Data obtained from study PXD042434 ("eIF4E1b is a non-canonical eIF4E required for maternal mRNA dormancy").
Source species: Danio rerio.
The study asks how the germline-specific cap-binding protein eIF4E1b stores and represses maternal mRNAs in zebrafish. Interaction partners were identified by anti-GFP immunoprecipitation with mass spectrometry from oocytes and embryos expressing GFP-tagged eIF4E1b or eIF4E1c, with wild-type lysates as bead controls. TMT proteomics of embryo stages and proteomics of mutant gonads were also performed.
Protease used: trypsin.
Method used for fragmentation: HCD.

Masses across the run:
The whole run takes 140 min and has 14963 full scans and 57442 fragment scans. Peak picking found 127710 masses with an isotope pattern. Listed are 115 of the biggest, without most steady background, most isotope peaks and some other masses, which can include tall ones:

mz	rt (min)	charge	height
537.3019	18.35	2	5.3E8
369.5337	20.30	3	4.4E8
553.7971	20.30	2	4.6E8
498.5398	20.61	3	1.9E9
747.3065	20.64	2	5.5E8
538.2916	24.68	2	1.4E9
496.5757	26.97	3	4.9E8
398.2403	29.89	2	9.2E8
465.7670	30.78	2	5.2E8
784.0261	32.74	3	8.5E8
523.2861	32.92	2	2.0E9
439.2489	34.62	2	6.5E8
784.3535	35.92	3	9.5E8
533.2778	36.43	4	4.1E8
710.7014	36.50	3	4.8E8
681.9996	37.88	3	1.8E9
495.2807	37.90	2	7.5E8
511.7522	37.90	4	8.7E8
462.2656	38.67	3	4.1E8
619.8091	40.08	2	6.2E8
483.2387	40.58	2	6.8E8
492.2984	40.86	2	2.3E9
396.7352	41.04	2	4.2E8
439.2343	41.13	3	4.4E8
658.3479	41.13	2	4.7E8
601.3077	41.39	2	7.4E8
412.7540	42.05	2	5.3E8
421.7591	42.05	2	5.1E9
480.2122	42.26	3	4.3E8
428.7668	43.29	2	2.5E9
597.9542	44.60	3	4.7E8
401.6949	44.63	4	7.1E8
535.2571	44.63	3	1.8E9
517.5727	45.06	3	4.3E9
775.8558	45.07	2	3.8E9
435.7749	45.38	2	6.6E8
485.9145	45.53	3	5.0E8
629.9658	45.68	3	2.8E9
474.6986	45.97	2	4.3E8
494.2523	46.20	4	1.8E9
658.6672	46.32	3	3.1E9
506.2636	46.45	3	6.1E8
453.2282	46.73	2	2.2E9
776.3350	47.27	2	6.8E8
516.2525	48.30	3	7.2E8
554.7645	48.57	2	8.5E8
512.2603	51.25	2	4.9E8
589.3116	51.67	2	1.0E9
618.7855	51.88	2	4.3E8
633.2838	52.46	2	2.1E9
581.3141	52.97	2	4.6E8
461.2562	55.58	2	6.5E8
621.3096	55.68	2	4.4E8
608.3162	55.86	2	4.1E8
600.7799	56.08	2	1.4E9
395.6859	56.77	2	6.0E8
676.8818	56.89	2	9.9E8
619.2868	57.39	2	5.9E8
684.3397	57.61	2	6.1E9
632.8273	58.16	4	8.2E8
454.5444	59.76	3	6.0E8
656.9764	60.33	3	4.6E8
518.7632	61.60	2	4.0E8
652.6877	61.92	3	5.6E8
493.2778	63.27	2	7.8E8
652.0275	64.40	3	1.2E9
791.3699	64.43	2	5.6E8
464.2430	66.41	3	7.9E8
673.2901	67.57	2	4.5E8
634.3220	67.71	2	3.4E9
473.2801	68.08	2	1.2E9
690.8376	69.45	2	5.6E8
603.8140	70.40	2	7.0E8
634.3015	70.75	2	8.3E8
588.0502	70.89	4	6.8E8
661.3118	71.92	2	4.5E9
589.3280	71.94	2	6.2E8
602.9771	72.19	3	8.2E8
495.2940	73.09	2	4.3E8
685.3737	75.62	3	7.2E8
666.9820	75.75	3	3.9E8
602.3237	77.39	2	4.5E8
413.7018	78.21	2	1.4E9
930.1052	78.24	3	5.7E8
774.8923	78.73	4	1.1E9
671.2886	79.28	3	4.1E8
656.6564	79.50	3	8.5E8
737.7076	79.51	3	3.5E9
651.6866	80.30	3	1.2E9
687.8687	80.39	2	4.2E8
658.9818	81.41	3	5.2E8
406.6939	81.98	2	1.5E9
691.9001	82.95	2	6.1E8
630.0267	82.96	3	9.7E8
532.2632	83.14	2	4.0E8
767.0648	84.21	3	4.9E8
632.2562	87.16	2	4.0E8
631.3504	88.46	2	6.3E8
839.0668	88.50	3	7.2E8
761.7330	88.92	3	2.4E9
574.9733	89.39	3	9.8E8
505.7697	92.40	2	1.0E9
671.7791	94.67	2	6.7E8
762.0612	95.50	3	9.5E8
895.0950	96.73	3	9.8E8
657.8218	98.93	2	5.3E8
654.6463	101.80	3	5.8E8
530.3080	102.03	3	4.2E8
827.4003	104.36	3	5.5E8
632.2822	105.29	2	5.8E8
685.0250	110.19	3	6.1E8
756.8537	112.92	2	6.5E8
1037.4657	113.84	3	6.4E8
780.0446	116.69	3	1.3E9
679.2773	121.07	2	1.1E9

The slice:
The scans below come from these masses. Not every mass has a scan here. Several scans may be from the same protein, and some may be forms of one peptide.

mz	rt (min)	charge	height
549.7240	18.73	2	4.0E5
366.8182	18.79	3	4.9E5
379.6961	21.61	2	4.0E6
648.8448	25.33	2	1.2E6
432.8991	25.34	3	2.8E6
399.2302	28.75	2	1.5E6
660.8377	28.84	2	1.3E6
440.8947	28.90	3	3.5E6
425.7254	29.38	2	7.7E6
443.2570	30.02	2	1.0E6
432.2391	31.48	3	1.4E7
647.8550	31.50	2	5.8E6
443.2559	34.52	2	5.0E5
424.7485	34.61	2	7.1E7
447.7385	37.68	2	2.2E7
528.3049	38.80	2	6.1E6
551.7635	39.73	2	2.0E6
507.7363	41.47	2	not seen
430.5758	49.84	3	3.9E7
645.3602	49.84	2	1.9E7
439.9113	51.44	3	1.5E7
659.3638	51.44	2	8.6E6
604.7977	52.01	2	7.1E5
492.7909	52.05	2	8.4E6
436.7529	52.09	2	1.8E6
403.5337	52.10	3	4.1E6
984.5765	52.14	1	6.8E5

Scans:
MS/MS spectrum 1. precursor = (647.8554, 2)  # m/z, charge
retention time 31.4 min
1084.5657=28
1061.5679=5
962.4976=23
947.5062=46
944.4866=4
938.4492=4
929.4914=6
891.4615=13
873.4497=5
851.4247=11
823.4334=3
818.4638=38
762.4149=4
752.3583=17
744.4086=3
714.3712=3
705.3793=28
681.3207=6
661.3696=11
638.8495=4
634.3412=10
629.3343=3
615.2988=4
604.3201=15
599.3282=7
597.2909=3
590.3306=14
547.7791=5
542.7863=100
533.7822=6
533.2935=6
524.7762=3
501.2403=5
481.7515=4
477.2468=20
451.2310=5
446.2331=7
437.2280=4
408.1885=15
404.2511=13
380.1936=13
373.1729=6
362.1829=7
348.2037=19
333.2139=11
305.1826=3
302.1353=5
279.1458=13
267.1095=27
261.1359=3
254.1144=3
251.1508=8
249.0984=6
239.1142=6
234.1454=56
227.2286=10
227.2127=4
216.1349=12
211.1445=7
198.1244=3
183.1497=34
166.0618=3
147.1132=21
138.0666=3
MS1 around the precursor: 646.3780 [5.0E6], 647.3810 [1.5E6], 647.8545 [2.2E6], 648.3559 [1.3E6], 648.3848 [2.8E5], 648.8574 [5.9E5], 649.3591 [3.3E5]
ID: PIHEIATEAVSK
Confidence in the match: confident, 99%
Other contenders: nothing close
Source protein: a variant or close relative of Vitellogenin 1 (vtg1, Q1LWN2)
Peak labels: y10^2 (542.7863), y2 (234.1454), y9 (947.5062), y8 (818.4638), a2 (183.1497), y7 (705.3793), y10 (1084.5657), int(HE) (267.1095), b9 (962.4976), y1 (147.1132), b4 (477.2468), b3 (348.2037), b5 (590.3306), int(IHE) (380.1936), y4 (404.2511), b8 (891.4615), y2-H2O (216.1349), y3 (333.2139), b6 (661.3696), y6 (634.3412), int(IH) (251.1508), y11^2 (599.3282), b2 (211.1445), int(IHE-H2O) (362.1829), b8^2 (446.2331), int(HE-H2O) (249.0984), int(HE-CO) (239.1142), y9-H2O (929.4914), int(ATEA) (373.1729), y5 (533.2935), y10-H2O^2 (533.7822), b8-H2O (873.4497), int(ATE) (302.1353), int(HEIA) (451.2310), b10 (1061.5679), prec-H2O^2 (638.8495), b7 (762.4149), b9^2 (481.7515), b8-H2O^2 (437.2280), b9-H2O (944.4866), b7-H2O (744.4086)

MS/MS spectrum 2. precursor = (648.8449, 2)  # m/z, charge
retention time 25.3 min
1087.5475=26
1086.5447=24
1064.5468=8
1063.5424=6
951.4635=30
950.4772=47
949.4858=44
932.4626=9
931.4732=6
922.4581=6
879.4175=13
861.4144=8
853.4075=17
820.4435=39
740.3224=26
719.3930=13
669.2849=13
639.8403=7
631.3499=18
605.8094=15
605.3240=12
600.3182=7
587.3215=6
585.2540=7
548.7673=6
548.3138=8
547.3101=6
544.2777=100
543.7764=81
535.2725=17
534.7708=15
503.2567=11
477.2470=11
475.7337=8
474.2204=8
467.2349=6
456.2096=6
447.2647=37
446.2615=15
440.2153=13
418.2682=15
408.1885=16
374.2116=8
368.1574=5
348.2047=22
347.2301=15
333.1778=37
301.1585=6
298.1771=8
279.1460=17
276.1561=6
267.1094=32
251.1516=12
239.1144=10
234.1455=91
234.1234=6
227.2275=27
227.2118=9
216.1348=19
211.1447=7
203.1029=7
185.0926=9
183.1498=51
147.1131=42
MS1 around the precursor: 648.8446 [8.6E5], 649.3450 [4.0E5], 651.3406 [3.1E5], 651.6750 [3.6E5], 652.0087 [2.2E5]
ID: PIHETATEAISK
Confidence in the match: confident, 99%
Other contenders: nothing close
Source protein: a variant or close relative of Vitellogenin 1 (vtg1, Q1LWN2)
Peak labels: y10^2+i (544.2777), y2 (234.1455), y10^2 (543.7764), a2 (183.1498), y9 (949.4858), y1 (147.1131), y8 (820.4435), int(HE) (267.1094), y10+i (1087.5475), y10 (1086.5447), b3 (348.2047), y2-H2O (216.1348), y10-H2O^2+i (535.2725), y10-H2O^2 (534.7708), y3 (347.2301), y4 (418.2682), y7 (719.3930), b8^2 (440.2153), b8 (879.4175), int(IH) (251.1516), b4 (477.2470), int(HE-CO) (239.1144), b9^2 (475.7337), b8-H2O (861.4144), y11^2 (600.3182), b2 (211.1447), prec-H2O^2 (639.8403), y9-H2O (931.4732), b10 (1063.5424), y5 (547.3101), int(HET) (368.1574)

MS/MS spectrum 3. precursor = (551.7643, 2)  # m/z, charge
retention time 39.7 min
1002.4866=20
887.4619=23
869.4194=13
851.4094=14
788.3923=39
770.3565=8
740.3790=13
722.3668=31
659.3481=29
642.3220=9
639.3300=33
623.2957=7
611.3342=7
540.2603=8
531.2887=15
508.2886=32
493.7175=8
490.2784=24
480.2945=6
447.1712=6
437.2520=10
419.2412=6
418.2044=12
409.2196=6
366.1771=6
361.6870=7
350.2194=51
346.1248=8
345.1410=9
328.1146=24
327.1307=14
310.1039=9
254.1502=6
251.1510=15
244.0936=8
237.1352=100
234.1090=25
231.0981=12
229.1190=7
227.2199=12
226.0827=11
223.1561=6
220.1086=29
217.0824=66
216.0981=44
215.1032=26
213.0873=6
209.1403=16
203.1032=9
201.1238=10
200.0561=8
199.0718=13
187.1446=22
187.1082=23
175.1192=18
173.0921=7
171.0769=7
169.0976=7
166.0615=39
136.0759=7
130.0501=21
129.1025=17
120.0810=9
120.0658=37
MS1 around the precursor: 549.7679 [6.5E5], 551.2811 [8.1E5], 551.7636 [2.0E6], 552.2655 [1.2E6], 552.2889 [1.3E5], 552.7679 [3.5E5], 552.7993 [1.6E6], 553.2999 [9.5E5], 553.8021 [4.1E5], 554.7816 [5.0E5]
ID: VHLSAMTENT
Confidence in the match: confident, 99%
Other contenders: nothing close
Source protein: a variant or close relative of Vitellogenin 1 (vtg1, Q1LWN2)
Peak labels: b2 (237.1352), y2-NH3 (217.0824), b3 (350.2194), y2-H2O (216.0981), y1 (120.0658), b6 (639.3300), b5 (508.2886), b7-H2O (722.3668), y2 (234.1090), b5-H2O (490.2784), a2 (209.1403), int(HL) (251.1510), b8-H2O (851.4094), b8 (869.4194), b7 (740.3790), int(TE) (231.0981), int(EN-H2O) (226.0827), int(LS) (201.1238), b4 (437.2520), int(TE-CO) (203.1032), y3-H2O (345.1410), y9-NH3^2 (493.7175), y3-NH3 (346.1248), int(EN) (244.0936), a6 (611.3342), b7-H2O^2 (361.6870), y4-NH3 (447.1712), int(HLSA) (409.2196), int(HL-CO) (223.1561), int(TE-H2O) (213.0873), b4-H2O (419.2412), a5 (480.2945)

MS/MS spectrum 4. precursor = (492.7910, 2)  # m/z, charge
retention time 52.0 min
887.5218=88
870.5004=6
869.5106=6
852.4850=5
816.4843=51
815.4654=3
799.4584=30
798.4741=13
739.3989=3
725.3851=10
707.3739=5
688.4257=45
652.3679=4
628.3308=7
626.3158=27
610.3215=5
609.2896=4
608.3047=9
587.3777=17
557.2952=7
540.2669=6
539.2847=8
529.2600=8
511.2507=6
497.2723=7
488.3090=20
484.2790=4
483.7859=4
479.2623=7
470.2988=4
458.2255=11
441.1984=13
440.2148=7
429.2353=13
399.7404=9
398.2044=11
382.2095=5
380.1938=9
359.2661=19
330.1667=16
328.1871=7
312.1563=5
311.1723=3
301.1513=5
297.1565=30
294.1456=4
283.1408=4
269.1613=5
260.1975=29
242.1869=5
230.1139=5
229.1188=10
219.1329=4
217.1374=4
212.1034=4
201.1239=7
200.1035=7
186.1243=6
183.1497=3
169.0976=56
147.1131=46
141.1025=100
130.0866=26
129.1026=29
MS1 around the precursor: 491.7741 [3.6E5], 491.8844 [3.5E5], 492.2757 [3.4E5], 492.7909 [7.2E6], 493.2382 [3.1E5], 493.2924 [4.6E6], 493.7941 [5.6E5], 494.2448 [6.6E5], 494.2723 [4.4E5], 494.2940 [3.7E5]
ID: PAQTVEVLK
Confidence in the match: confident, 99%
Other contenders: nothing close
Source protein: a variant or close relative of Vitellogenin 1 (vtg1, Q1LWN2)
Peak labels: a2 (141.1025), y8 (887.5218), b2 (169.0976), y7 (816.4843), y1 (147.1131), y6 (688.4257), y7-NH3 (799.4584), b3 (297.1565), y1-H2O (129.1026), y2 (260.1975), b6 (626.3158), y1-NH3 (130.0866), y4 (488.3090), y3 (359.2661), y5 (587.3777), int(TVE) (330.1667), int(TVEV) (429.2353), y7-H2O (798.4741), b4 (398.2044), int(QTVE) (458.2255), b7 (725.3851), int(VE) (229.1188), y7-H2O^2 (399.7404), b6-H2O (608.3047), b4-H2O (380.1938), int(TV) (201.1239), b5-H2O (479.2623), int(VEV) (328.1871), b5 (497.2723), int(AQ) (200.1035), y8-NH3 (870.5004), y8-H2O (869.5106), a3 (269.1613), y2-H2O (242.1869), int(TVE-H2O) (312.1563), int(QT) (230.1139), int(AQT) (301.1513), b7-H2O (707.3739), y4-H2O (470.2988), b6-NH3 (609.2896), prec-NH3^2 (484.2790), int(AQT-H2O) (283.1408), int(QT-H2O) (212.1034), prec-H2O^2 (483.7859)

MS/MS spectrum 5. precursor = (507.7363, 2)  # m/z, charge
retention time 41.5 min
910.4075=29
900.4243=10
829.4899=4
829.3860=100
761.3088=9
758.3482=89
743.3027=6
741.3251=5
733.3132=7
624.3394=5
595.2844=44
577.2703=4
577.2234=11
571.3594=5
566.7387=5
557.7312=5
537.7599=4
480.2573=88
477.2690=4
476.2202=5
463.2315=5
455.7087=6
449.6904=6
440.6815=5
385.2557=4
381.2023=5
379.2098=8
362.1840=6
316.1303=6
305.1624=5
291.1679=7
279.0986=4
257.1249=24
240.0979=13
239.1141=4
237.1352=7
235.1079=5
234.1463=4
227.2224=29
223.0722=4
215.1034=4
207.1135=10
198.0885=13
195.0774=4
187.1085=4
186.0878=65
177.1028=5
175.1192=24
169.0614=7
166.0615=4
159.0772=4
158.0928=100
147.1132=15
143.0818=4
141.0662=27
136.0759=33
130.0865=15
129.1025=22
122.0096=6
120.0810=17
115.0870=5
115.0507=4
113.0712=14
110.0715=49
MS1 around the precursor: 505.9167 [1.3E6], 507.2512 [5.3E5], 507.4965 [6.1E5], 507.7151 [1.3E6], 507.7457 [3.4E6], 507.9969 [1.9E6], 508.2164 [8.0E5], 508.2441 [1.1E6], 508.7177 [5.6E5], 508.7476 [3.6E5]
ID: NAAYDTGFR
Confidence in the match: confident, 99%
Other contenders: nothing close
Source protein: a variant or close relative of Vitellogenin 1 (vtg1, Q1LWN2)
Peak labels: y7 (829.3860), a2 (158.0928), y6 (758.3482), y4 (480.2573), b2 (186.0878), y5 (595.2844), Y immonium (136.0759), int(TG-H2O) (141.0662), y1 (175.1192), b3 (257.1249), F immonium (120.0810), b3-NH3 (240.0979), int(AY-CO) (207.1135), y8 (900.4243), y3 (379.2098), b2-NH3 (169.0614), y3-NH3 (362.1840), int(AA-CO) (115.0870), y2-NH3 (305.1624), int(AY) (235.1079), y6-NH3 (741.3251), y4-NH3 (463.2315), y5-H2O (577.2703), int(YD) (279.0986), int(TG) (159.0772), int(AA) (143.0818), b3-H2O (239.1141)

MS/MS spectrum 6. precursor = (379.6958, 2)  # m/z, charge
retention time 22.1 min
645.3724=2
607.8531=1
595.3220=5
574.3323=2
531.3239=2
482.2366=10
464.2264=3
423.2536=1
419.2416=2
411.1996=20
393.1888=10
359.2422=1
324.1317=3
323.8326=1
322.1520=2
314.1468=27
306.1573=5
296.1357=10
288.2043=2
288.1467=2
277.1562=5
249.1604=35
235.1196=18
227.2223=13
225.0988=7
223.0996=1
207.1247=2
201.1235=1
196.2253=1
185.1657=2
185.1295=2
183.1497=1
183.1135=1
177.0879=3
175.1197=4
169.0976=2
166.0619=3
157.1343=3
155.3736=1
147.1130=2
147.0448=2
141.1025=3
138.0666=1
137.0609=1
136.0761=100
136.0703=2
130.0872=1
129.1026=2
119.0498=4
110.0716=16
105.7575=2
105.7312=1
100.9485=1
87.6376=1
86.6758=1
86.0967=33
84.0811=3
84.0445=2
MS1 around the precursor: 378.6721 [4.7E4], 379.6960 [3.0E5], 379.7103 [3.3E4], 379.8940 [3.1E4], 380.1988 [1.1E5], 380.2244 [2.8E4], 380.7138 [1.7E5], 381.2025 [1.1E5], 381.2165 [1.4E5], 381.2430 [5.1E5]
ID: YLAPHSA
Confidence in the match: confident, 99%
Other contenders: nothing close
Source protein: a variant or close relative of Vitellogenin 1 (vtg1, Q1LWN2)
Peak labels: Y immonium (136.0761), a2 (249.1604), L/I immonium (86.0967), y3 (314.1468), y4 (411.1996), int(PH) (235.1196), H immonium (110.0716), y3-H2O (296.1357), y4-H2O (393.1888), y5 (482.2366), int(HS) (225.0988), int(APH) (306.1573), b2 (277.1562), y6 (595.3220), y5-H2O (464.2264), y2 (177.0879), int(AP-CO) (141.1025), int(LA-CO) (157.1343), int(PHS) (322.1520), int(LAPH) (419.2416), int(LA) (185.1295), int(PH-CO) (207.1247), int(AP) (169.0976)

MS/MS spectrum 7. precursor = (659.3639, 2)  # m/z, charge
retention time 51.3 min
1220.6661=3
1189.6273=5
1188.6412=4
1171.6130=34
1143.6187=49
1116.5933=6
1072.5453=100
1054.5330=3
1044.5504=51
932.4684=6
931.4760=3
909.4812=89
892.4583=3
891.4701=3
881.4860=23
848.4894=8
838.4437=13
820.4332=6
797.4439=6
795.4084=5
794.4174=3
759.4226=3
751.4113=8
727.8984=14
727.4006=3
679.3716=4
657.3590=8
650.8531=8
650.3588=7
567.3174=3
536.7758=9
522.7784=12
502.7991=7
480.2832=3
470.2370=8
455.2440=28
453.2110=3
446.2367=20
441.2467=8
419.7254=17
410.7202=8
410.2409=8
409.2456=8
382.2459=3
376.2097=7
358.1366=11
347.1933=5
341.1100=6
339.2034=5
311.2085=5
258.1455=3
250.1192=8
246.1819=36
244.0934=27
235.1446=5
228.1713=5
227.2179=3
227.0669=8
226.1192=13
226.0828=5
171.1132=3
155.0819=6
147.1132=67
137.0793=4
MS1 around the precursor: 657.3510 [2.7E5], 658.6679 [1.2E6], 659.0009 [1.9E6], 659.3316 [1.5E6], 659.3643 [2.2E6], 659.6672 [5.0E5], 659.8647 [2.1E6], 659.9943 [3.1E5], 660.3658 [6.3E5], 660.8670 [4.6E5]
ID: PTDRPLASAYVK
Confidence in the match: confident, 99%
Other contenders: nothing close
Source protein: a variant or close relative of Vitellogenin 1 (vtg1, Q1LWN2)
Peak labels: b10 (1072.5453), b9 (909.4812), y1 (147.1132), a10 (1044.5504), a11 (1143.6187), y2 (246.1819), b11 (1171.6130), b9^2 (455.2440), a9 (881.4860), b9-H2O^2 (446.2367), b8^2 (419.7254), b8 (838.4437), b10^2 (536.7758), y3 (409.2456), b8-H2O^2 (410.7202), b4 (470.2370), prec-NH3^2 (650.8531), y8 (848.4894), b7 (751.4113), prec-H2O^2 (650.3588), y9^2 (502.7991), b7^2 (376.2097), b8-H2O (820.4332), y2-H2O (228.1713), y11 (1220.6661), a2 (171.1132), b9-NH3 (892.4583), y4 (480.2832), b9-H2O (891.4701), b10-H2O (1054.5330), b4-NH3 (453.2110), y5 (567.3174)

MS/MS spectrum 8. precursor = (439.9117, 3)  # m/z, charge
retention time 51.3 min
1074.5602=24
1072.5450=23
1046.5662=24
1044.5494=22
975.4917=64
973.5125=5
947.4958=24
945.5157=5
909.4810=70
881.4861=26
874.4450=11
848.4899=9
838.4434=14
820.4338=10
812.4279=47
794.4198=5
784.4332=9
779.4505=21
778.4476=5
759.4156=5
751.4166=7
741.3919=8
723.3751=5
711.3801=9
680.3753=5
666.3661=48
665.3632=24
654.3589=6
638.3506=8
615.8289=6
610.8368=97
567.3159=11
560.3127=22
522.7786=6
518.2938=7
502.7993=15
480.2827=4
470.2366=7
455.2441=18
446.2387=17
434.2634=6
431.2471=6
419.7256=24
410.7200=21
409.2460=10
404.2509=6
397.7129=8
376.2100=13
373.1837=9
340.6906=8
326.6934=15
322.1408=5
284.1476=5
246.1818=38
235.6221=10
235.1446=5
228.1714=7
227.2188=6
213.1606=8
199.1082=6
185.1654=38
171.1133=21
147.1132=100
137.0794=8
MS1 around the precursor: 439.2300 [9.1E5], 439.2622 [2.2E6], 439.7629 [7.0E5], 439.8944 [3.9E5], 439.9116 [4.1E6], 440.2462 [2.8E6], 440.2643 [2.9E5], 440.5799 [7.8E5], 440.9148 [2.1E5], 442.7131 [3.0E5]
The same neutral mass as scan 7, at another charge and at about the same time. Shared peaks include that scan's b10, y1, y2, y3, y4, y5, y8 and y9^2.
ID: PTDRPLASAYVK
Confidence in the match: confident, 99%
Other contenders: nothing close
Source protein: a variant or close relative of Vitellogenin 1 (vtg1, Q1LWN2)
Peak labels: y1 (147.1132), y11^2 (610.8368), b9 (909.4810), y2 (246.1818), a9 (881.4861), b8^2 (419.7256), b10 (1072.5450), a10 (1044.5494), y10^2 (560.3127), a2 (171.1133), b8-H2O^2 (410.7200), b9^2 (455.2441), b9-H2O^2 (446.2387), y9^2 (502.7993), b8 (838.4434), b7^2 (376.2100), y5 (567.3159), b8-H2O (820.4338), y3 (409.2460), b4^2 (235.6221), int(TDR) (373.1837), y8 (848.4899), y6 (638.3506), b6^2 (340.6906), b7 (751.4166), b4 (470.2366), y2-H2O (228.1714), b2 (199.1082), b6 (680.3753), int(SAY) (322.1408), b5^2 (284.1476), y4 (480.2827)

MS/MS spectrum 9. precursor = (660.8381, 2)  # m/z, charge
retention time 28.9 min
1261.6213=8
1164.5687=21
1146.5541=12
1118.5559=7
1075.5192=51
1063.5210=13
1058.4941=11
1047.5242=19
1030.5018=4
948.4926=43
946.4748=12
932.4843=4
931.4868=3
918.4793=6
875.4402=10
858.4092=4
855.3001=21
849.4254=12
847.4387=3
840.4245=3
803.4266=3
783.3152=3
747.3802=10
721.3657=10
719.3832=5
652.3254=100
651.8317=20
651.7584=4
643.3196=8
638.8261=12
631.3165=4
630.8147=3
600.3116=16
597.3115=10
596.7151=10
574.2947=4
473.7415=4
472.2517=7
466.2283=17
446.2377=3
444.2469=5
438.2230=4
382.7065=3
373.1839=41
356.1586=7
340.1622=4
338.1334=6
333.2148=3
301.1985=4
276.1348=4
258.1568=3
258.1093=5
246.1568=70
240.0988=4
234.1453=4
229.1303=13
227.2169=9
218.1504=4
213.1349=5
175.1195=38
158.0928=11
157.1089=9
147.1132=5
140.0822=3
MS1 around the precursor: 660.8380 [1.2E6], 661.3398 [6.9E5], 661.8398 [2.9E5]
ID: RTDVQFQAEAR
Confidence in the match: confident, 99%
Other contenders: nothing close
Source protein: a variant or close relative of Vitellogenin 1 (vtg1, Q1LWN2)
Peak labels: prec-NH3^2 (652.3254), y2 (246.1568), b9 (1075.5192), y8 (948.4926), b3 (373.1839), y1 (175.1195), y10 (1164.5687), prec-H2O^2 (651.8317), a9 (1047.5242), b5 (600.3116), y9 (1063.5210), y2-NH3 (229.1303), y7 (849.4254), b8 (946.4748), b10 (1146.5541), y1-NH3 (158.0928), b9-NH3 (1058.4941), b6 (747.3802), y6 (721.3657), b7 (875.4402), y1-H2O (157.1089), b4 (472.2517), a10 (1118.5559), b3-NH3 (356.1586), a8 (918.4793), a6 (719.3832), y5 (574.2947), int(QF) (276.1348), b8^2 (473.7415), b7-NH3 (858.4092), b7^2 (438.2230), a7 (847.4387), y4 (446.2377), b2 (258.1568)

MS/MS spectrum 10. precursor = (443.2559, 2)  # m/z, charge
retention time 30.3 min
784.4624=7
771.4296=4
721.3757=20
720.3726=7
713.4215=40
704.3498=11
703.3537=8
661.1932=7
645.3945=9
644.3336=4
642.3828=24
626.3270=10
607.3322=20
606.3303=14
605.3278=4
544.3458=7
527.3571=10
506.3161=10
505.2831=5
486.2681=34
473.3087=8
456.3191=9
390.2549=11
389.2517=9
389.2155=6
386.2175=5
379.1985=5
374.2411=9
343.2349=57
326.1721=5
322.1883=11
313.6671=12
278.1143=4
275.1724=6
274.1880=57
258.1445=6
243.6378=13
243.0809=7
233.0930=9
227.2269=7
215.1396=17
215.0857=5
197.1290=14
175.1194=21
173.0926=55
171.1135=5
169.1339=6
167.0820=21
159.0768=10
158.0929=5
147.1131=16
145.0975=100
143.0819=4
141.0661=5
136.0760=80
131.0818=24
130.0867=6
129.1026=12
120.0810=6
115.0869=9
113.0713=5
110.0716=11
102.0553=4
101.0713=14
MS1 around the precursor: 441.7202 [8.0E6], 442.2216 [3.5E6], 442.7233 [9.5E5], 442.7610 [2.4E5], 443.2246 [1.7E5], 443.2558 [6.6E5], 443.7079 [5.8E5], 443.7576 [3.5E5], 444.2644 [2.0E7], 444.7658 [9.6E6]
ID: TAAN(deam)ALPVK
Confidence in the match: confident, 99%
Other contenders: nothing close
Source protein: a variant or close relative of Vitellogenin 1 (vtg1, Q1LWN2)
Peak labels: a2 (145.0975), y3 (343.2349), b2 (173.0926), y7 (713.4215), y6 (642.3828), y1 (147.1131), y1-H2O (129.1026), y5 (527.3571), y4 (456.3191), y8 (784.4624), y1-NH3 (130.0867)

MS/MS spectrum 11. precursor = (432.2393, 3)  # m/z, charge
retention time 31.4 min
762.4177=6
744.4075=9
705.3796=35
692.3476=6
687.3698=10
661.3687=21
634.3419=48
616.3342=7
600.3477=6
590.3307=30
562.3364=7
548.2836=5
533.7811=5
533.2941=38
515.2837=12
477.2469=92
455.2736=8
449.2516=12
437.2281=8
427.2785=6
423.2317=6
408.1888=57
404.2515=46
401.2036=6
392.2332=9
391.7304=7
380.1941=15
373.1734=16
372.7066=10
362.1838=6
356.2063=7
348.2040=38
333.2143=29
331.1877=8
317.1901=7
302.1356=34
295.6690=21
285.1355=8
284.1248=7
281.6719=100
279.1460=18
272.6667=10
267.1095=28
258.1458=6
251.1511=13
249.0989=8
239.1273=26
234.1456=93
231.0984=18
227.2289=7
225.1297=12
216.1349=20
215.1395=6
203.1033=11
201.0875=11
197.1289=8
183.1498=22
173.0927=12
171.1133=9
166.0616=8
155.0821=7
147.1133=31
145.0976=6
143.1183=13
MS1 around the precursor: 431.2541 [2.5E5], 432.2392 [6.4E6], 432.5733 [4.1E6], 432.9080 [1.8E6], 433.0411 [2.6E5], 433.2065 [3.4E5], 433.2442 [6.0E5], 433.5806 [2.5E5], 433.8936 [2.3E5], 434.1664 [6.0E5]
Same neutral mass as scan 1, in a different charge state and at about the same time. The peaks in common include that scan's b7, y1, y2, y3, y4, y5, y6 and y7.
ID: PIHEIATEAVSK
Confidence in the match: confident, 99%
Other contenders: nothing close
Source protein: a variant or close relative of Vitellogenin 1 (vtg1, Q1LWN2)
Peak labels: y2 (234.1456), b4 (477.2469), y6 (634.3419), y4 (404.2515), b3 (348.2040), y5 (533.2941), y7 (705.3796), int(ATE) (302.1356), y1 (147.1133), b5 (590.3307), y3 (333.2143), int(HE) (267.1095), b4^2 (239.1273), a2 (183.1498), b5^2 (295.6690), b6 (661.3687), y2-H2O (216.1349), int(TE) (231.0984), int(ATEA) (373.1734), int(IHE) (380.1941), int(AV-CO) (143.1183), int(IH) (251.1511), a4 (449.2516), y5-H2O (515.2837), int(AT) (173.0927), int(TE-CO) (203.1033), int(EA) (201.0875), y7-H2O (687.3698), b7-H2O^2 (372.7066), int(AV) (171.1133), b7-H2O (744.4075), b8-H2O^2 (437.2281), b6^2 (331.1877), int(HE-H2O) (249.0989), int(ATE-H2O) (284.1248), a5 (562.3364), y6-H2O (616.3342), int(AT-H2O) (155.0821), int(IHE-H2O) (362.1838), int(TEAV) (401.2036), b7 (762.4177), int(AT-CO) (145.0976), y5-H2O^2 (258.1458), y10-H2O^2 (533.7811)

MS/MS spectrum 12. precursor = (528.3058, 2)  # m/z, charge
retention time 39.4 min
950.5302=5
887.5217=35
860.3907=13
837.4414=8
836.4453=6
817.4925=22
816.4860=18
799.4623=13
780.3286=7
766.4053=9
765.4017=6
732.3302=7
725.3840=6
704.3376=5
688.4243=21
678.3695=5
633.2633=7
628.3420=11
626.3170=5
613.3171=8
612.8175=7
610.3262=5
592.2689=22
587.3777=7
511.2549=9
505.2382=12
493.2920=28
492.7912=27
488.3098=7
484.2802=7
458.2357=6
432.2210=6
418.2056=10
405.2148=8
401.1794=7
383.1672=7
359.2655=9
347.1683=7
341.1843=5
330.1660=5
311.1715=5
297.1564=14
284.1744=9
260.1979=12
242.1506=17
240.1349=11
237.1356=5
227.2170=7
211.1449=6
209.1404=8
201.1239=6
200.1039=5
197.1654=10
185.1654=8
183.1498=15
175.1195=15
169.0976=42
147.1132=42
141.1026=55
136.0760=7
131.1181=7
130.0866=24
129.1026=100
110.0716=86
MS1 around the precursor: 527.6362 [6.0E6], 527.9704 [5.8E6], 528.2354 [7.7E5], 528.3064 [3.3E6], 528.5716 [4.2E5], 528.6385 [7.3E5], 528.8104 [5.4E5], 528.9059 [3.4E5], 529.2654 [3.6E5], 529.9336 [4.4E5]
Compared with scan 4, this peptide measures about 71.03 Da heavier. Shared peaks include that scan's y1, y2, y3, y4, y5, y6, y7 and y8. Moved by the same mass: scan 4's b2 to 240.1349 (b3 here).
ID: APAQTVEVLK
Confidence in the match: probable, 90%
Other contenders: nothing close
Source protein: a variant or close relative of Vitellogenin 1 (vtg1, Q1LWN2)
Peak labels: y1-H2O (129.1026), a2 (141.1026), b2 (169.0976), y1 (147.1132), y8 (887.5217), y9^2+i (493.2920), y9^2 (492.7912), y1-NH3 (130.0866), y6 (688.4243), y7 (816.4860), int(PAQ) (297.1564), y7-NH3 (799.4623), y2 (260.1979), b3 (240.1349), y3 (359.2655), y9-NH3^2 (484.2802), y4 (488.3098), y5 (587.3777), int(PAQTVE) (626.3170), int(TVE) (330.1660)

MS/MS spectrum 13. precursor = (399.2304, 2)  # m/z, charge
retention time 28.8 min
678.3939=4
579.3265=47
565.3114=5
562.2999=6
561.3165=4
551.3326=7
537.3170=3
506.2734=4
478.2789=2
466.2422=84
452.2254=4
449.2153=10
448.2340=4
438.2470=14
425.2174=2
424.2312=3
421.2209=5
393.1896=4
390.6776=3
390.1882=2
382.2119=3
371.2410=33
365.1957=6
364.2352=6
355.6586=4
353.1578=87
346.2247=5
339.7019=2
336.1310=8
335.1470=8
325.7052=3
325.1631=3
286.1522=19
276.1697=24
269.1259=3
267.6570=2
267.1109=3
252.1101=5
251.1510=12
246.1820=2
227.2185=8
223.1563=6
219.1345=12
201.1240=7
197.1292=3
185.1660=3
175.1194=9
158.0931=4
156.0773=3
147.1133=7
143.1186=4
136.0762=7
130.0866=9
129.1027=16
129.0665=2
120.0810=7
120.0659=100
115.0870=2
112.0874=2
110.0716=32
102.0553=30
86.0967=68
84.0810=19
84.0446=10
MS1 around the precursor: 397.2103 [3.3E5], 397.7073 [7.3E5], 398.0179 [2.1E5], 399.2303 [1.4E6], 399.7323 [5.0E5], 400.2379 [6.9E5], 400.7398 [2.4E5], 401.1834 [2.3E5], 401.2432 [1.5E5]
ID: TNHIIVT
Confidence in the match: probable, 85%
Other contenders: nothing close
Source protein: a variant or close relative of Vitellogenin 1 (vtg1, Q1LWN2)
Peak labels: y1 (120.0659), b3 (353.1578), b4 (466.2422), L/I immonium (86.0967), b5 (579.3265), H immonium (110.0716), y1-H2O (102.0553), a4 (438.2470), int(HI) (251.1510), y2 (219.1345), b4-NH3 (449.2153), b3-H2O (335.1470), b3-NH3 (336.1310), y2-H2O (201.1240), a5 (551.3326), int(HI-CO) (223.1563), b5-NH3 (562.2999), int(NHI) (365.1957), int(HII) (364.2352), int(NH) (252.1101), b4-H2O (448.2340), b5-H2O (561.3165), b6 (678.3939), a3 (325.1631), b6^2 (339.7019), int(NHII) (478.2789)

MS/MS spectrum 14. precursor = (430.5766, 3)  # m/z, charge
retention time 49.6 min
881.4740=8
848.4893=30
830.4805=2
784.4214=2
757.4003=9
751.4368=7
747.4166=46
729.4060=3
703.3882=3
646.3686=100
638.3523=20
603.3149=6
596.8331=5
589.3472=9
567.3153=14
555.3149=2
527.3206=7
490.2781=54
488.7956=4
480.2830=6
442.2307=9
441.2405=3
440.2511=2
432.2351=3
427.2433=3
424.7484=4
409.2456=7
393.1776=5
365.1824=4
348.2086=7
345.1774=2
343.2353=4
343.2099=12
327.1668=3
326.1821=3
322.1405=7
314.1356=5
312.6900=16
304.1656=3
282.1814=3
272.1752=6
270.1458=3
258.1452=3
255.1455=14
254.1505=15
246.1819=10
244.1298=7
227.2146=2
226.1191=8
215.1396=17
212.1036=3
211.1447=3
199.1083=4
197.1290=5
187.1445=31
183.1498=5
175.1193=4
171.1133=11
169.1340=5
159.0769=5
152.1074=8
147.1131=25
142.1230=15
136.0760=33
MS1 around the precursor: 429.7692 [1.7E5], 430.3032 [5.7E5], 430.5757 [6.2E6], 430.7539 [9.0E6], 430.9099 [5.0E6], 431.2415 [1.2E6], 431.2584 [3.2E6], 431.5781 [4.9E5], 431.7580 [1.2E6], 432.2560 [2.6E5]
ID: PTDKPLASAYVK
Confidence in the match: confident, 99%
Other contenders: nothing close
Source protein: a variant or close relative of Vitellogenin 1 (vtg1, Q1LWN2)
Peak labels: Y immonium (136.0760), y8 (848.4893), y1 (147.1131), y6 (638.3523), y5 (567.3153), a2 (171.1133), y2 (246.1819), b4 (442.2307), b9 (881.4740), y3 (409.2456), int(SAY) (322.1405), y7 (751.4368), y4 (480.2830), int(PLASAY) (603.3149), y11^2 (596.8331), int(ASAY) (393.1776), b3 (314.1356), y8^2 (424.7484), b2 (199.1083), y9^2 (488.7956), int(PLA) (282.1814), b9^2 (441.2405), b5^2 (270.1458), b9-H2O^2 (432.2351), int(TDK-H2O) (327.1668), int(TDK) (345.1774), int(PLASA) (440.2511), y8-H2O (830.4805)

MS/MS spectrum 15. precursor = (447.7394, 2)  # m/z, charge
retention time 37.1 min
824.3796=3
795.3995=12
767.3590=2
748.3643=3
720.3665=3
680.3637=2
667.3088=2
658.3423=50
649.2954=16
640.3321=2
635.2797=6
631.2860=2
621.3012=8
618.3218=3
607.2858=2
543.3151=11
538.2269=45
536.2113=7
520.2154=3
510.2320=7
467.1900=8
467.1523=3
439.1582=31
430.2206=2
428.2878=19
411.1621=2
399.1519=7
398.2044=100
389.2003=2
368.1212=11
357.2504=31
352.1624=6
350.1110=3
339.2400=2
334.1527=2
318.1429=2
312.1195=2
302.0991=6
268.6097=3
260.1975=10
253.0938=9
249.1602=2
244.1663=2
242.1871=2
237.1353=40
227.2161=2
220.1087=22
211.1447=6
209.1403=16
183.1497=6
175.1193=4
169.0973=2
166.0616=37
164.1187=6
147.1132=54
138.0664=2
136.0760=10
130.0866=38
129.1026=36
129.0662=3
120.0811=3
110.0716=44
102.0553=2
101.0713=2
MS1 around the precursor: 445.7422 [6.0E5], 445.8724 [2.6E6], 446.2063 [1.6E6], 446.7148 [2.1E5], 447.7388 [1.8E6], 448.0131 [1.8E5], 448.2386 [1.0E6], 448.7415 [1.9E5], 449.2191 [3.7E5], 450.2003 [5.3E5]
ID: VHDDAPLK
Confidence in the match: confident, 99%
Other contenders: nothing close
Source protein: a variant or close relative of Vitellogenin 1 (vtg1, Q1LWN2)
Peak labels: y7^2 (398.2044), y1 (147.1132), y6 (658.3423), b5 (538.2269), H immonium (110.0716), b2 (237.1353), y1-NH3 (130.0866), y1-H2O (129.1026), int(HDDA) (439.1582), y3 (357.2504), y4 (428.2878), a2 (209.1403), y7 (795.3995), int(HDD) (368.1212), y5 (543.3151), y2 (260.1975), int(HD) (253.0938), b4 (467.1900), int(DDAP) (399.1519), a5 (510.2320), b6 (635.2797), int(PL-CO) (183.1497), int(PL) (211.1447), int(DDA) (302.0991), b3 (352.1624), b5-H2O (520.2154), b7 (748.3643), a7 (720.3665), b6^2 (318.1429), y3-H2O (339.2400), y2-H2O (242.1871), int(AP) (169.0973), y7-H2O^2 (389.2003), b3-H2O (334.1527), y6-H2O (640.3321), a6 (607.2858)

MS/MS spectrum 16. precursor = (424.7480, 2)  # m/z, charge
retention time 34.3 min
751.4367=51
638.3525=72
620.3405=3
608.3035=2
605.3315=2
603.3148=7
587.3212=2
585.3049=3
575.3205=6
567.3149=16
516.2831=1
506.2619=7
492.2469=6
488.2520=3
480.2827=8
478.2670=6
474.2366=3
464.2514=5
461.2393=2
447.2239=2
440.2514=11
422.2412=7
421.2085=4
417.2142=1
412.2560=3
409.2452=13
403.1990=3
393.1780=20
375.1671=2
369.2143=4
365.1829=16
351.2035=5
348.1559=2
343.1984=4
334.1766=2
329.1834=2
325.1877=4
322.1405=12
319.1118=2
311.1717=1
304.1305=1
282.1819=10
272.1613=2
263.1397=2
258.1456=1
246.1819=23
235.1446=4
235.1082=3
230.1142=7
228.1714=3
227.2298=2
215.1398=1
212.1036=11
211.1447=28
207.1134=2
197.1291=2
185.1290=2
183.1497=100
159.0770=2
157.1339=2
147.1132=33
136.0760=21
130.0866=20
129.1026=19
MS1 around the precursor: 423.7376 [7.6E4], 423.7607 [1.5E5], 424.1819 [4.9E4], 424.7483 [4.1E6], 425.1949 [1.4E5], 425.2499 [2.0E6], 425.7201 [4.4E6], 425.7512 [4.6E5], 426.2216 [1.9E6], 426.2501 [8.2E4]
Compared with scan 14, the neutral mass is about 441.23 Da lighter. Shared peaks include that scan's y1, y2, y3, y4, y5, y6 and y7. Shifted by that mass: scan 14's b9 to 440.2514 (b5 here).
ID: PLASAYVK
Confidence in the match: confident, 99%
Other contenders: nothing close
Source protein: a variant or close relative of Vitellogenin 1 (vtg1, Q1LWN2)
Peak labels: a2 (183.1497), y6 (638.3525), y7 (751.4367), y1 (147.1132), b2 (211.1447), y2 (246.1819), Y immonium (136.0760), int(ASAY) (393.1780), y1-NH3 (130.0866), y1-H2O (129.1026), y5 (567.3149), y3 (409.2452), int(SAY) (322.1405), int(ASA-H2O) (212.1036), b5 (440.2514), b3 (282.1819), y4 (480.2827), int(ASA) (230.1142), b6 (603.3148), b5-H2O (422.2412), a6 (575.3205), b4-H2O (351.2035), int(SAYV) (421.2085), b4 (369.2143), int(LASA) (343.1984), int(YV-CO) (235.1446), y2-H2O (228.1714), int(AY) (235.1082), b6-H2O (585.3049), y6-H2O (620.3405), a5 (412.2560), int(AYV) (334.1766), int(LA) (185.1290), int(LAS) (272.1613), int(YV) (263.1397), int(AY-CO) (207.1134), int(LA-CO) (157.1339), int(AS) (159.0770), int(SAY-H2O) (304.1305)

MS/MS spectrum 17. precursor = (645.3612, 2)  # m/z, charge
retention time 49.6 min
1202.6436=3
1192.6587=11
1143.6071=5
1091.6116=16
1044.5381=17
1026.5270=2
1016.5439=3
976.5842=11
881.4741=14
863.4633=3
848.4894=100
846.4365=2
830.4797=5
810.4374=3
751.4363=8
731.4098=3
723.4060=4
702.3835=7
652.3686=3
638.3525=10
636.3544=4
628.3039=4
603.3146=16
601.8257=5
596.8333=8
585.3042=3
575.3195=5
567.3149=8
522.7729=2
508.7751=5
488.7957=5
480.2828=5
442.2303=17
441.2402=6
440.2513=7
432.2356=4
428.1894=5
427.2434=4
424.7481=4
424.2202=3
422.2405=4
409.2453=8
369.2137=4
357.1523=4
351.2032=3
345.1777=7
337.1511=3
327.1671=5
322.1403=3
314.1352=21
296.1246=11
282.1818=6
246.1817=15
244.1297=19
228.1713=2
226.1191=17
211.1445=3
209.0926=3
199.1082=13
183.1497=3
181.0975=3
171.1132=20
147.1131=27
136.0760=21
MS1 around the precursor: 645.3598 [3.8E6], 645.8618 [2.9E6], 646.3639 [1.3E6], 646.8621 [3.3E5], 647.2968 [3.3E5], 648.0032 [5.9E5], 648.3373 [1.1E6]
The same neutral mass as scan 14, at another charge and at about the same time. Shared peaks include scan 14's y4, y5, y6, y7, y8, y8^2, y9^2 and y11^2.
ID: PTDKPLASAYVK
Confidence in the match: confident, 99%
Other contenders: nothing close
Source protein: a variant or close relative of Vitellogenin 1 (vtg1, Q1LWN2)
Peak labels: y8 (848.4894), y1 (147.1131), Y immonium (136.0760), b3 (314.1352), a2 (171.1132), int(DK) (244.1297), b4 (442.2303), b10 (1044.5381), int(PLASAY) (603.3146), y10 (1091.6116), y2 (246.1817), b9 (881.4741), b2 (199.1082), y9 (976.5842), b3-H2O (296.1246), y11 (1192.6587), y6 (638.3525), y5 (567.3149), y11^2 (596.8333), y3 (409.2453), y7 (751.4363), int(TDK) (345.1777), int(PLASA) (440.2513), b9^2 (441.2402), int(PLA) (282.1818), y9^2 (488.7957), y4 (480.2828), b11 (1143.6071), y8-H2O (830.4797), int(TDK-H2O) (327.1671), y8^2 (424.7481), prec-H2O^2 (636.3544), b7 (723.4060), int(PLAS) (369.2137), b9-H2O^2 (432.2356), int(PL) (211.1445), b2-H2O (181.0975), b9-H2O (863.4633), int(PL-CO) (183.1497), a10 (1016.5439), int(SAY) (322.1403), b4-H2O (424.2202), b8 (810.4374), b6 (652.3686), y2-H2O (228.1713), b10-H2O (1026.5270), b10^2 (522.7729)

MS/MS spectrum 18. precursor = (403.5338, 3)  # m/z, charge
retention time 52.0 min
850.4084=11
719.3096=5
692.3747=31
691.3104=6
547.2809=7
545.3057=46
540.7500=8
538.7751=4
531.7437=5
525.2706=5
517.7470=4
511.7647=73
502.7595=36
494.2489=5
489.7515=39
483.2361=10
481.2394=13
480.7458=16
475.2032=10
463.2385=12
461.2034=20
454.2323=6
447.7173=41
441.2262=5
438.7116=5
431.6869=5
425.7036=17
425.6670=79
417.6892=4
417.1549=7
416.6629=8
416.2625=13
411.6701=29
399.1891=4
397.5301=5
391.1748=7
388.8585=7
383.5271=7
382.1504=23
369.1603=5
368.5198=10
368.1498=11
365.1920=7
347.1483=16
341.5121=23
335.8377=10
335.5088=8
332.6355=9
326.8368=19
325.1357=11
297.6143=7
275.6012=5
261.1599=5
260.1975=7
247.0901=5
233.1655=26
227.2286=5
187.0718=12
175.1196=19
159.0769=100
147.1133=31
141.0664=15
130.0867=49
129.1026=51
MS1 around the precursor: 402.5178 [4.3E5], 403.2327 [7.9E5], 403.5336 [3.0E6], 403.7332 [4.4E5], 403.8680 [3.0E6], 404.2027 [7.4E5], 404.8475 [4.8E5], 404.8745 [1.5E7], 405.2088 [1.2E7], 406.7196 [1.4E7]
ID: DAPAQTVEVLK plus a calcium ion in place of two protons (+37.947 Da), site not determined
Confidence in the match: probable, 90%
Other contenders: nothing close
Source protein: a variant or close relative of Vitellogenin 1 (vtg1, Q1LWN2)
Peak labels: a2 (159.0769), y9^2 (511.7647), y1-H2O (129.1026), y1-NH3 (130.0867), y9-H2O^2 (502.7595), y1 (147.1133), y9^3 (341.5121), y8^2 (463.2385), b2 (187.0718), y10^3 (365.1920), y10^2 (547.2809), y2 (260.1975), y8-H2O^2 (454.2323), prec-H2O^3 (397.5301), y10-NH3^2 (538.7751)

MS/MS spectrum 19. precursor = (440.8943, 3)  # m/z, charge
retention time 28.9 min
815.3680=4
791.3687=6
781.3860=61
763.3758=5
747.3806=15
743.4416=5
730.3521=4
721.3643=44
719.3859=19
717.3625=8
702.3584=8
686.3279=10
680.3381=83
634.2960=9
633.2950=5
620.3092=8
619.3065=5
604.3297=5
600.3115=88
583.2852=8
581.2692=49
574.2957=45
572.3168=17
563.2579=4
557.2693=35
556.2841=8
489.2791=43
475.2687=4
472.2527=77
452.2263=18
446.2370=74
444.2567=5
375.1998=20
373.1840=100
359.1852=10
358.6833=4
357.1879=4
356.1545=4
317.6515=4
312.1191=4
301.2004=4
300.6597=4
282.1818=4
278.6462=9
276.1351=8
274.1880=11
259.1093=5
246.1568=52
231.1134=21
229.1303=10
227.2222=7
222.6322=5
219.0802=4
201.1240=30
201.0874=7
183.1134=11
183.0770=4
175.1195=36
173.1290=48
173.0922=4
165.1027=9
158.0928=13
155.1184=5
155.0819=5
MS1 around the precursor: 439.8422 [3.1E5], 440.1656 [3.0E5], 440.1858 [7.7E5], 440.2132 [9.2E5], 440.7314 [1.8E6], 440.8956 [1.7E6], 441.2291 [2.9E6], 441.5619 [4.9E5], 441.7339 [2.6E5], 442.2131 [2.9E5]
Same neutral mass as scan 9, in a different charge state and at about the same time. Recurring here: that scan's b4, b5, b6, y1, y2, y4, y5 and y6.
ID: RTDVQFQAEAR
Confidence in the match: confident, 99%
Other contenders: nothing close
Source protein: a variant or close relative of Vitellogenin 1 (vtg1, Q1LWN2)
Peak labels: b3 (373.1840), b5 (600.3115), b4 (472.2527), y4 (446.2370), y2 (246.1568), y5 (574.2957), y6 (721.3643), y1 (175.1195), y5-NH3 (557.2693), y3 (375.1998), a6 (719.3859), a5 (572.3168), b6 (747.3806), y1-NH3 (158.0928), y2-NH3 (229.1303), y5-H2O^2 (278.6462), int(QF) (276.1351), y5-H2O (556.2841), b5-NH3 (583.2852), int(AE) (201.0874), a4 (444.2567), b5^2 (300.6597), y3-H2O (357.1879), b6-NH3 (730.3521), int(AE-H2O) (183.0770), b3-NH3 (356.1545), int(AE-CO) (173.0922)

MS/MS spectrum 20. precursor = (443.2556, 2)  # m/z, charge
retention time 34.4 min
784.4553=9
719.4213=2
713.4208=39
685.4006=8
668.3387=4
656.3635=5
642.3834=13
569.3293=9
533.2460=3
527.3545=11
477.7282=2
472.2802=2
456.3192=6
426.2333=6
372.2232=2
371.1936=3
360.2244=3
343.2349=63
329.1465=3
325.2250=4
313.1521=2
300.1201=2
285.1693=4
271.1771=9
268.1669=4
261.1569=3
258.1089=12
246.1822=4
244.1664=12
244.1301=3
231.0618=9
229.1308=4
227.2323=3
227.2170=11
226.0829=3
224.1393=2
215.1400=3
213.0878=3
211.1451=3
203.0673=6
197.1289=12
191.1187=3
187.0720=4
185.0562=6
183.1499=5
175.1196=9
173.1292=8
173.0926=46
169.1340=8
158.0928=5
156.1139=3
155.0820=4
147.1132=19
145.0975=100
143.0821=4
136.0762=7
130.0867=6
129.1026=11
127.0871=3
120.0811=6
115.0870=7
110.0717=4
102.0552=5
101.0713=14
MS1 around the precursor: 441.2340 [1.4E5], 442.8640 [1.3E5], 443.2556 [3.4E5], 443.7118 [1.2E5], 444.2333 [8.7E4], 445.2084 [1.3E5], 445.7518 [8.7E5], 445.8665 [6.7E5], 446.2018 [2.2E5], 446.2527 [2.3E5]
Same precursor as scan 10, but 4 min later. Recurring here: scan 10's b2, y1, y3, y4, y5, y6, y7 and y8.
ID: TAAN(deam)ALPVK
Confidence in the match: confident, 99%
Other contenders: nothing close
Source protein: a variant or close relative of Vitellogenin 1 (vtg1, Q1LWN2)
Peak labels: a2 (145.0975), y3 (343.2349), b2 (173.0926), y7 (713.4208), y1 (147.1132), y6 (642.3834), int(PV) (197.1289), int(AAN(deam)) (258.1089), y5 (527.3545), y1-H2O (129.1026), y8 (784.4553), int(PV-CO) (169.1340), int(AA-CO) (115.0870), y1-NH3 (130.0867), y4 (456.3192), int(LP-CO) (183.1499), y2 (246.1822), int(AN(deam)) (187.0720), y3-H2O (325.2250), b2-H2O (155.0820), int(AA) (143.0821), int(LP) (211.1451), b3 (244.1301), int(AAN(deam)A) (329.1465), int(AN(deam)AL) (371.1936)

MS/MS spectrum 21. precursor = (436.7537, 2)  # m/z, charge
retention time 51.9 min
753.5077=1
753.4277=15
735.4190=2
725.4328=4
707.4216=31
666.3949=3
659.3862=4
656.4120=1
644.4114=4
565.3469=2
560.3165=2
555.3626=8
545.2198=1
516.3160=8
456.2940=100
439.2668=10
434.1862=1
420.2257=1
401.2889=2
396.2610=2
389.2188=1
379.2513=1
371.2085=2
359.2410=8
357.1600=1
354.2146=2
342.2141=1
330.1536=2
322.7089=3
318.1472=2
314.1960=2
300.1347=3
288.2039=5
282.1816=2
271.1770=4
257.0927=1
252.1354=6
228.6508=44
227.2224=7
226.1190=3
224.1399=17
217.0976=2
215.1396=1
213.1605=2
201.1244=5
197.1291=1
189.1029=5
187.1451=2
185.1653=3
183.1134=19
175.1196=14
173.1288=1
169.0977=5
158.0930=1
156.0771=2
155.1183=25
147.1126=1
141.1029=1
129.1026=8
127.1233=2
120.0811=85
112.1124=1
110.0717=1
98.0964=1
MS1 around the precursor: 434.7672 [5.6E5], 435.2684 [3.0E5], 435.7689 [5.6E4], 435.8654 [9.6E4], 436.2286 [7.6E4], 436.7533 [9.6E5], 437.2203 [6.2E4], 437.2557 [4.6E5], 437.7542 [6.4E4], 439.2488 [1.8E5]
ID: FS(-h2o)TVPALR
Confidence in the match: probable, 85%
Other contenders: nothing close
Source protein: a variant or close relative of Vitellogenin 1 (vtg1, Q1LWN2)
Peak labels: y4 (456.2940), F immonium (120.0811), y4^2 (228.6508), y7-H2O (707.4216), int(TV-H2O) (183.1134), y1 (175.1196), y4-NH3 (439.2668), y5 (555.3626), y3 (359.2410), int(PA) (169.0977), a2 (189.1029), y2 (288.2039), int(TV) (201.1244), y7 (725.4328), y2-NH3 (271.1770), b3-H2O (300.1347), int(PAL) (282.1816), y7-H2O^2 (354.2146), b3 (318.1472), b2 (217.0976), y1-NH3 (158.0930), int(TV-CO) (173.1288), y6 (656.4120), y3-NH3 (342.2141), int(VP) (197.1291), int(PA-CO) (141.1029)

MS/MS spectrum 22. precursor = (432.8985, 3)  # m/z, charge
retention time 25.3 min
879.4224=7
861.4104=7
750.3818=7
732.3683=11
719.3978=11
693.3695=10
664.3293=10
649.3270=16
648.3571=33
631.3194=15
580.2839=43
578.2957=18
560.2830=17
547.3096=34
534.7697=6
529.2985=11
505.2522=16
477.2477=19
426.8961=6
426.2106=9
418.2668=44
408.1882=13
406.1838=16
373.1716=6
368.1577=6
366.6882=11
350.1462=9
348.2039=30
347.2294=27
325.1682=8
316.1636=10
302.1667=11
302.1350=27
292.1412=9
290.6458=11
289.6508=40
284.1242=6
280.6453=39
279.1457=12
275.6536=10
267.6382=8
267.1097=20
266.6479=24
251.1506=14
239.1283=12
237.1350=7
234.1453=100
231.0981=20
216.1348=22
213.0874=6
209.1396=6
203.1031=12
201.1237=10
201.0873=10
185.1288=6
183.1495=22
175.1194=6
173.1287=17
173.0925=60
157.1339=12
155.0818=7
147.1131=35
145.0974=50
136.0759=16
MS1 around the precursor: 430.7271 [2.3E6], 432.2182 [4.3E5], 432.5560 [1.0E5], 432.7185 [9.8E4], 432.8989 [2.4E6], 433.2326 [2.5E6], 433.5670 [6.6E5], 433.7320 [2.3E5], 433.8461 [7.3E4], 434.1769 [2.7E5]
Same neutral mass as scan 2, in a different charge state and at about the same time. Shared peaks include that scan's b4, b8, y1, y2, y3, y4, y5 and y7.
ID: PIHETATEAISK
Confidence in the match: confident, 99%
Other contenders: nothing close
Source protein: a variant or close relative of Vitellogenin 1 (vtg1, Q1LWN2)
Peak labels: y2 (234.1453), int(TA) (173.0925), int(TA-CO) (145.0974), y4 (418.2668), b5^2 (289.6508), b5-H2O^2 (280.6453), y1 (147.1131), y5 (547.3096), y6 (648.3571), b3 (348.2039), y3 (347.2294), int(ETA) (302.1350), a2 (183.1495), y2-H2O (216.1348), int(HE) (267.1097), int(ET) (231.0981), b4 (477.2477), b5 (578.2957), b5-H2O (560.2830), b6 (649.3270), b6-H2O (631.3194), int(IH) (251.1506), b4^2 (239.1283), int(ET-CO) (203.1031), int(AI-CO) (157.1339), b7-H2O (732.3683), b7-H2O^2 (366.6882), y7 (719.3978), y5-H2O (529.2985), int(EA) (201.0873), b6-H2O^2 (316.1636), y4-NH3^2 (201.1237), int(HET-H2O) (350.1462), b6^2 (325.1682), b8 (879.4224), b7 (750.3818), int(TA-H2O) (155.0818), b8-H2O (861.4104), int(ATEA) (373.1716), int(HET) (368.1577), int(ET-H2O) (213.0874), prec-H2O^3 (426.8961), int(ETA-H2O) (284.1242), y10-H2O^2 (534.7697), int(AI) (185.1288)

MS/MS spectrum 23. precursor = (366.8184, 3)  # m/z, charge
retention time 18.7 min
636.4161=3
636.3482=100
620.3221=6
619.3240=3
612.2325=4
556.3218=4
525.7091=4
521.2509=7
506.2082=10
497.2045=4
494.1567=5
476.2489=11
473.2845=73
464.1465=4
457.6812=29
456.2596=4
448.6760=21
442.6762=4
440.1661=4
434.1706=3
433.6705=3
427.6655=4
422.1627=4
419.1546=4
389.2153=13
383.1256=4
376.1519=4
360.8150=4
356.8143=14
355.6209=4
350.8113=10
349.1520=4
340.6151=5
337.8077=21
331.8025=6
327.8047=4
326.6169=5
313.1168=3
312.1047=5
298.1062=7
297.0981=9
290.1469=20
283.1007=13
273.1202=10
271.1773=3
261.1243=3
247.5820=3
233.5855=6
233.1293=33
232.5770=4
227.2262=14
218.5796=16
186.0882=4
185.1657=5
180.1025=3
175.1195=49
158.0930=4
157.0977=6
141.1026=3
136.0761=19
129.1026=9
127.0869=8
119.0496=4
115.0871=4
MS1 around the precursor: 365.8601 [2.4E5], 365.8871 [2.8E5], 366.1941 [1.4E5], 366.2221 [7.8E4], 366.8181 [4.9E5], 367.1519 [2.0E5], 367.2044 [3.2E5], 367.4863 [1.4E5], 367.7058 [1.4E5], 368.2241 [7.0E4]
ID: SPAAEESVDR + a calcium ion in place of two protons (+37.947 Da) (site open)
Confidence in the match: probable, 90%
Other contenders: nothing close
Source protein: a variant or close relative of Vitellogenin 1 (vtg1, Q1LWN2)
Peak labels: y1 (175.1195), y8^2 (457.6812), y9^3 (337.8077), y8-H2O^2 (448.6760), y2 (290.1469), y3 (389.2153), y4 (476.2489), y9^2 (506.2082), y2-NH3 (273.1202), a2 (157.0977), b5 (494.1567), y9-H2O^2 (497.2045), prec-H2O^3 (360.8150), y7^2 (422.1627), y1-NH3 (158.0930)

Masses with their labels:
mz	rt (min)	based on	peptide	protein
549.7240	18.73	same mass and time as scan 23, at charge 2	SPAAEESVDR, carrying a calcium ion in place of two protons (+37.947 Da) at an undetermined site	a variant or close relative of vtg1
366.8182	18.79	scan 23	SPAAEESVDR with a calcium ion in place of two protons (+37.947 Da) (unlocalised)	a variant or close relative of vtg1
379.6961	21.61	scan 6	YLAPHSA	a variant or close relative of vtg1
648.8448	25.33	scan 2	PIHETATEAISK	a variant or close relative of vtg1
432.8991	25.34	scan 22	PIHETATEAISK	a variant or close relative of vtg1
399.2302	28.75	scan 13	TNHIIVT	a variant or close relative of vtg1
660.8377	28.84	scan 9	RTDVQFQAEAR	a variant or close relative of vtg1
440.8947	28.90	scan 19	RTDVQFQAEAR	a variant or close relative of vtg1
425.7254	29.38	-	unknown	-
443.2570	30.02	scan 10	TAAN(deam)ALPVK	a variant or close relative of vtg1
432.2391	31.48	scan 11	PIHEIATEAVSK	a variant or close relative of vtg1
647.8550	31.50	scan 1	PIHEIATEAVSK	a variant or close relative of vtg1
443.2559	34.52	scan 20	TAAN(deam)ALPVK	a variant or close relative of vtg1
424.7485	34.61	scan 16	PLASAYVK	a variant or close relative of vtg1
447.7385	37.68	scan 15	VHDDAPLK	a variant or close relative of vtg1
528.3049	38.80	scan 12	APAQTVEVLK	a variant or close relative of vtg1
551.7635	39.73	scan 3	VHLSAMTENT	a variant or close relative of vtg1
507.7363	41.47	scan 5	NAAYDTGFR	a variant or close relative of vtg1
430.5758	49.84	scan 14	PTDKPLASAYVK	a variant or close relative of vtg1
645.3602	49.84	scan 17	PTDKPLASAYVK	a variant or close relative of vtg1
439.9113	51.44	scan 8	PTDRPLASAYVK	a variant or close relative of vtg1
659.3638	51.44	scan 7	PTDRPLASAYVK	a variant or close relative of vtg1
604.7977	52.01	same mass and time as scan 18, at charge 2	DAPAQTVEVLK and a calcium ion in place of two protons (+37.947 Da), position not fixed by the fragments	a variant or close relative of vtg1
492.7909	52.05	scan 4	PAQTVEVLK	a variant or close relative of vtg1
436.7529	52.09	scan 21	FS(-h2o)TVPALR	a variant or close relative of vtg1
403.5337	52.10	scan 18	DAPAQTVEVLK + a calcium ion in place of two protons (+37.947 Da) (site open)	a variant or close relative of vtg1
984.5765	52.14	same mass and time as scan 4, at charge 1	PAQTVEVLK	a variant or close relative of vtg1

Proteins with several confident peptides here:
- Scans 1, 2, 3, 4, 5, 6, 7, 8, 9, 10, 11, 12, 13, 14, 15, 16, 17, 18, 19, 20, 21, 22 and 23: 17 peptides of Vitellogenin 1 (vtg1, Q1LWN2) or of its close relatives.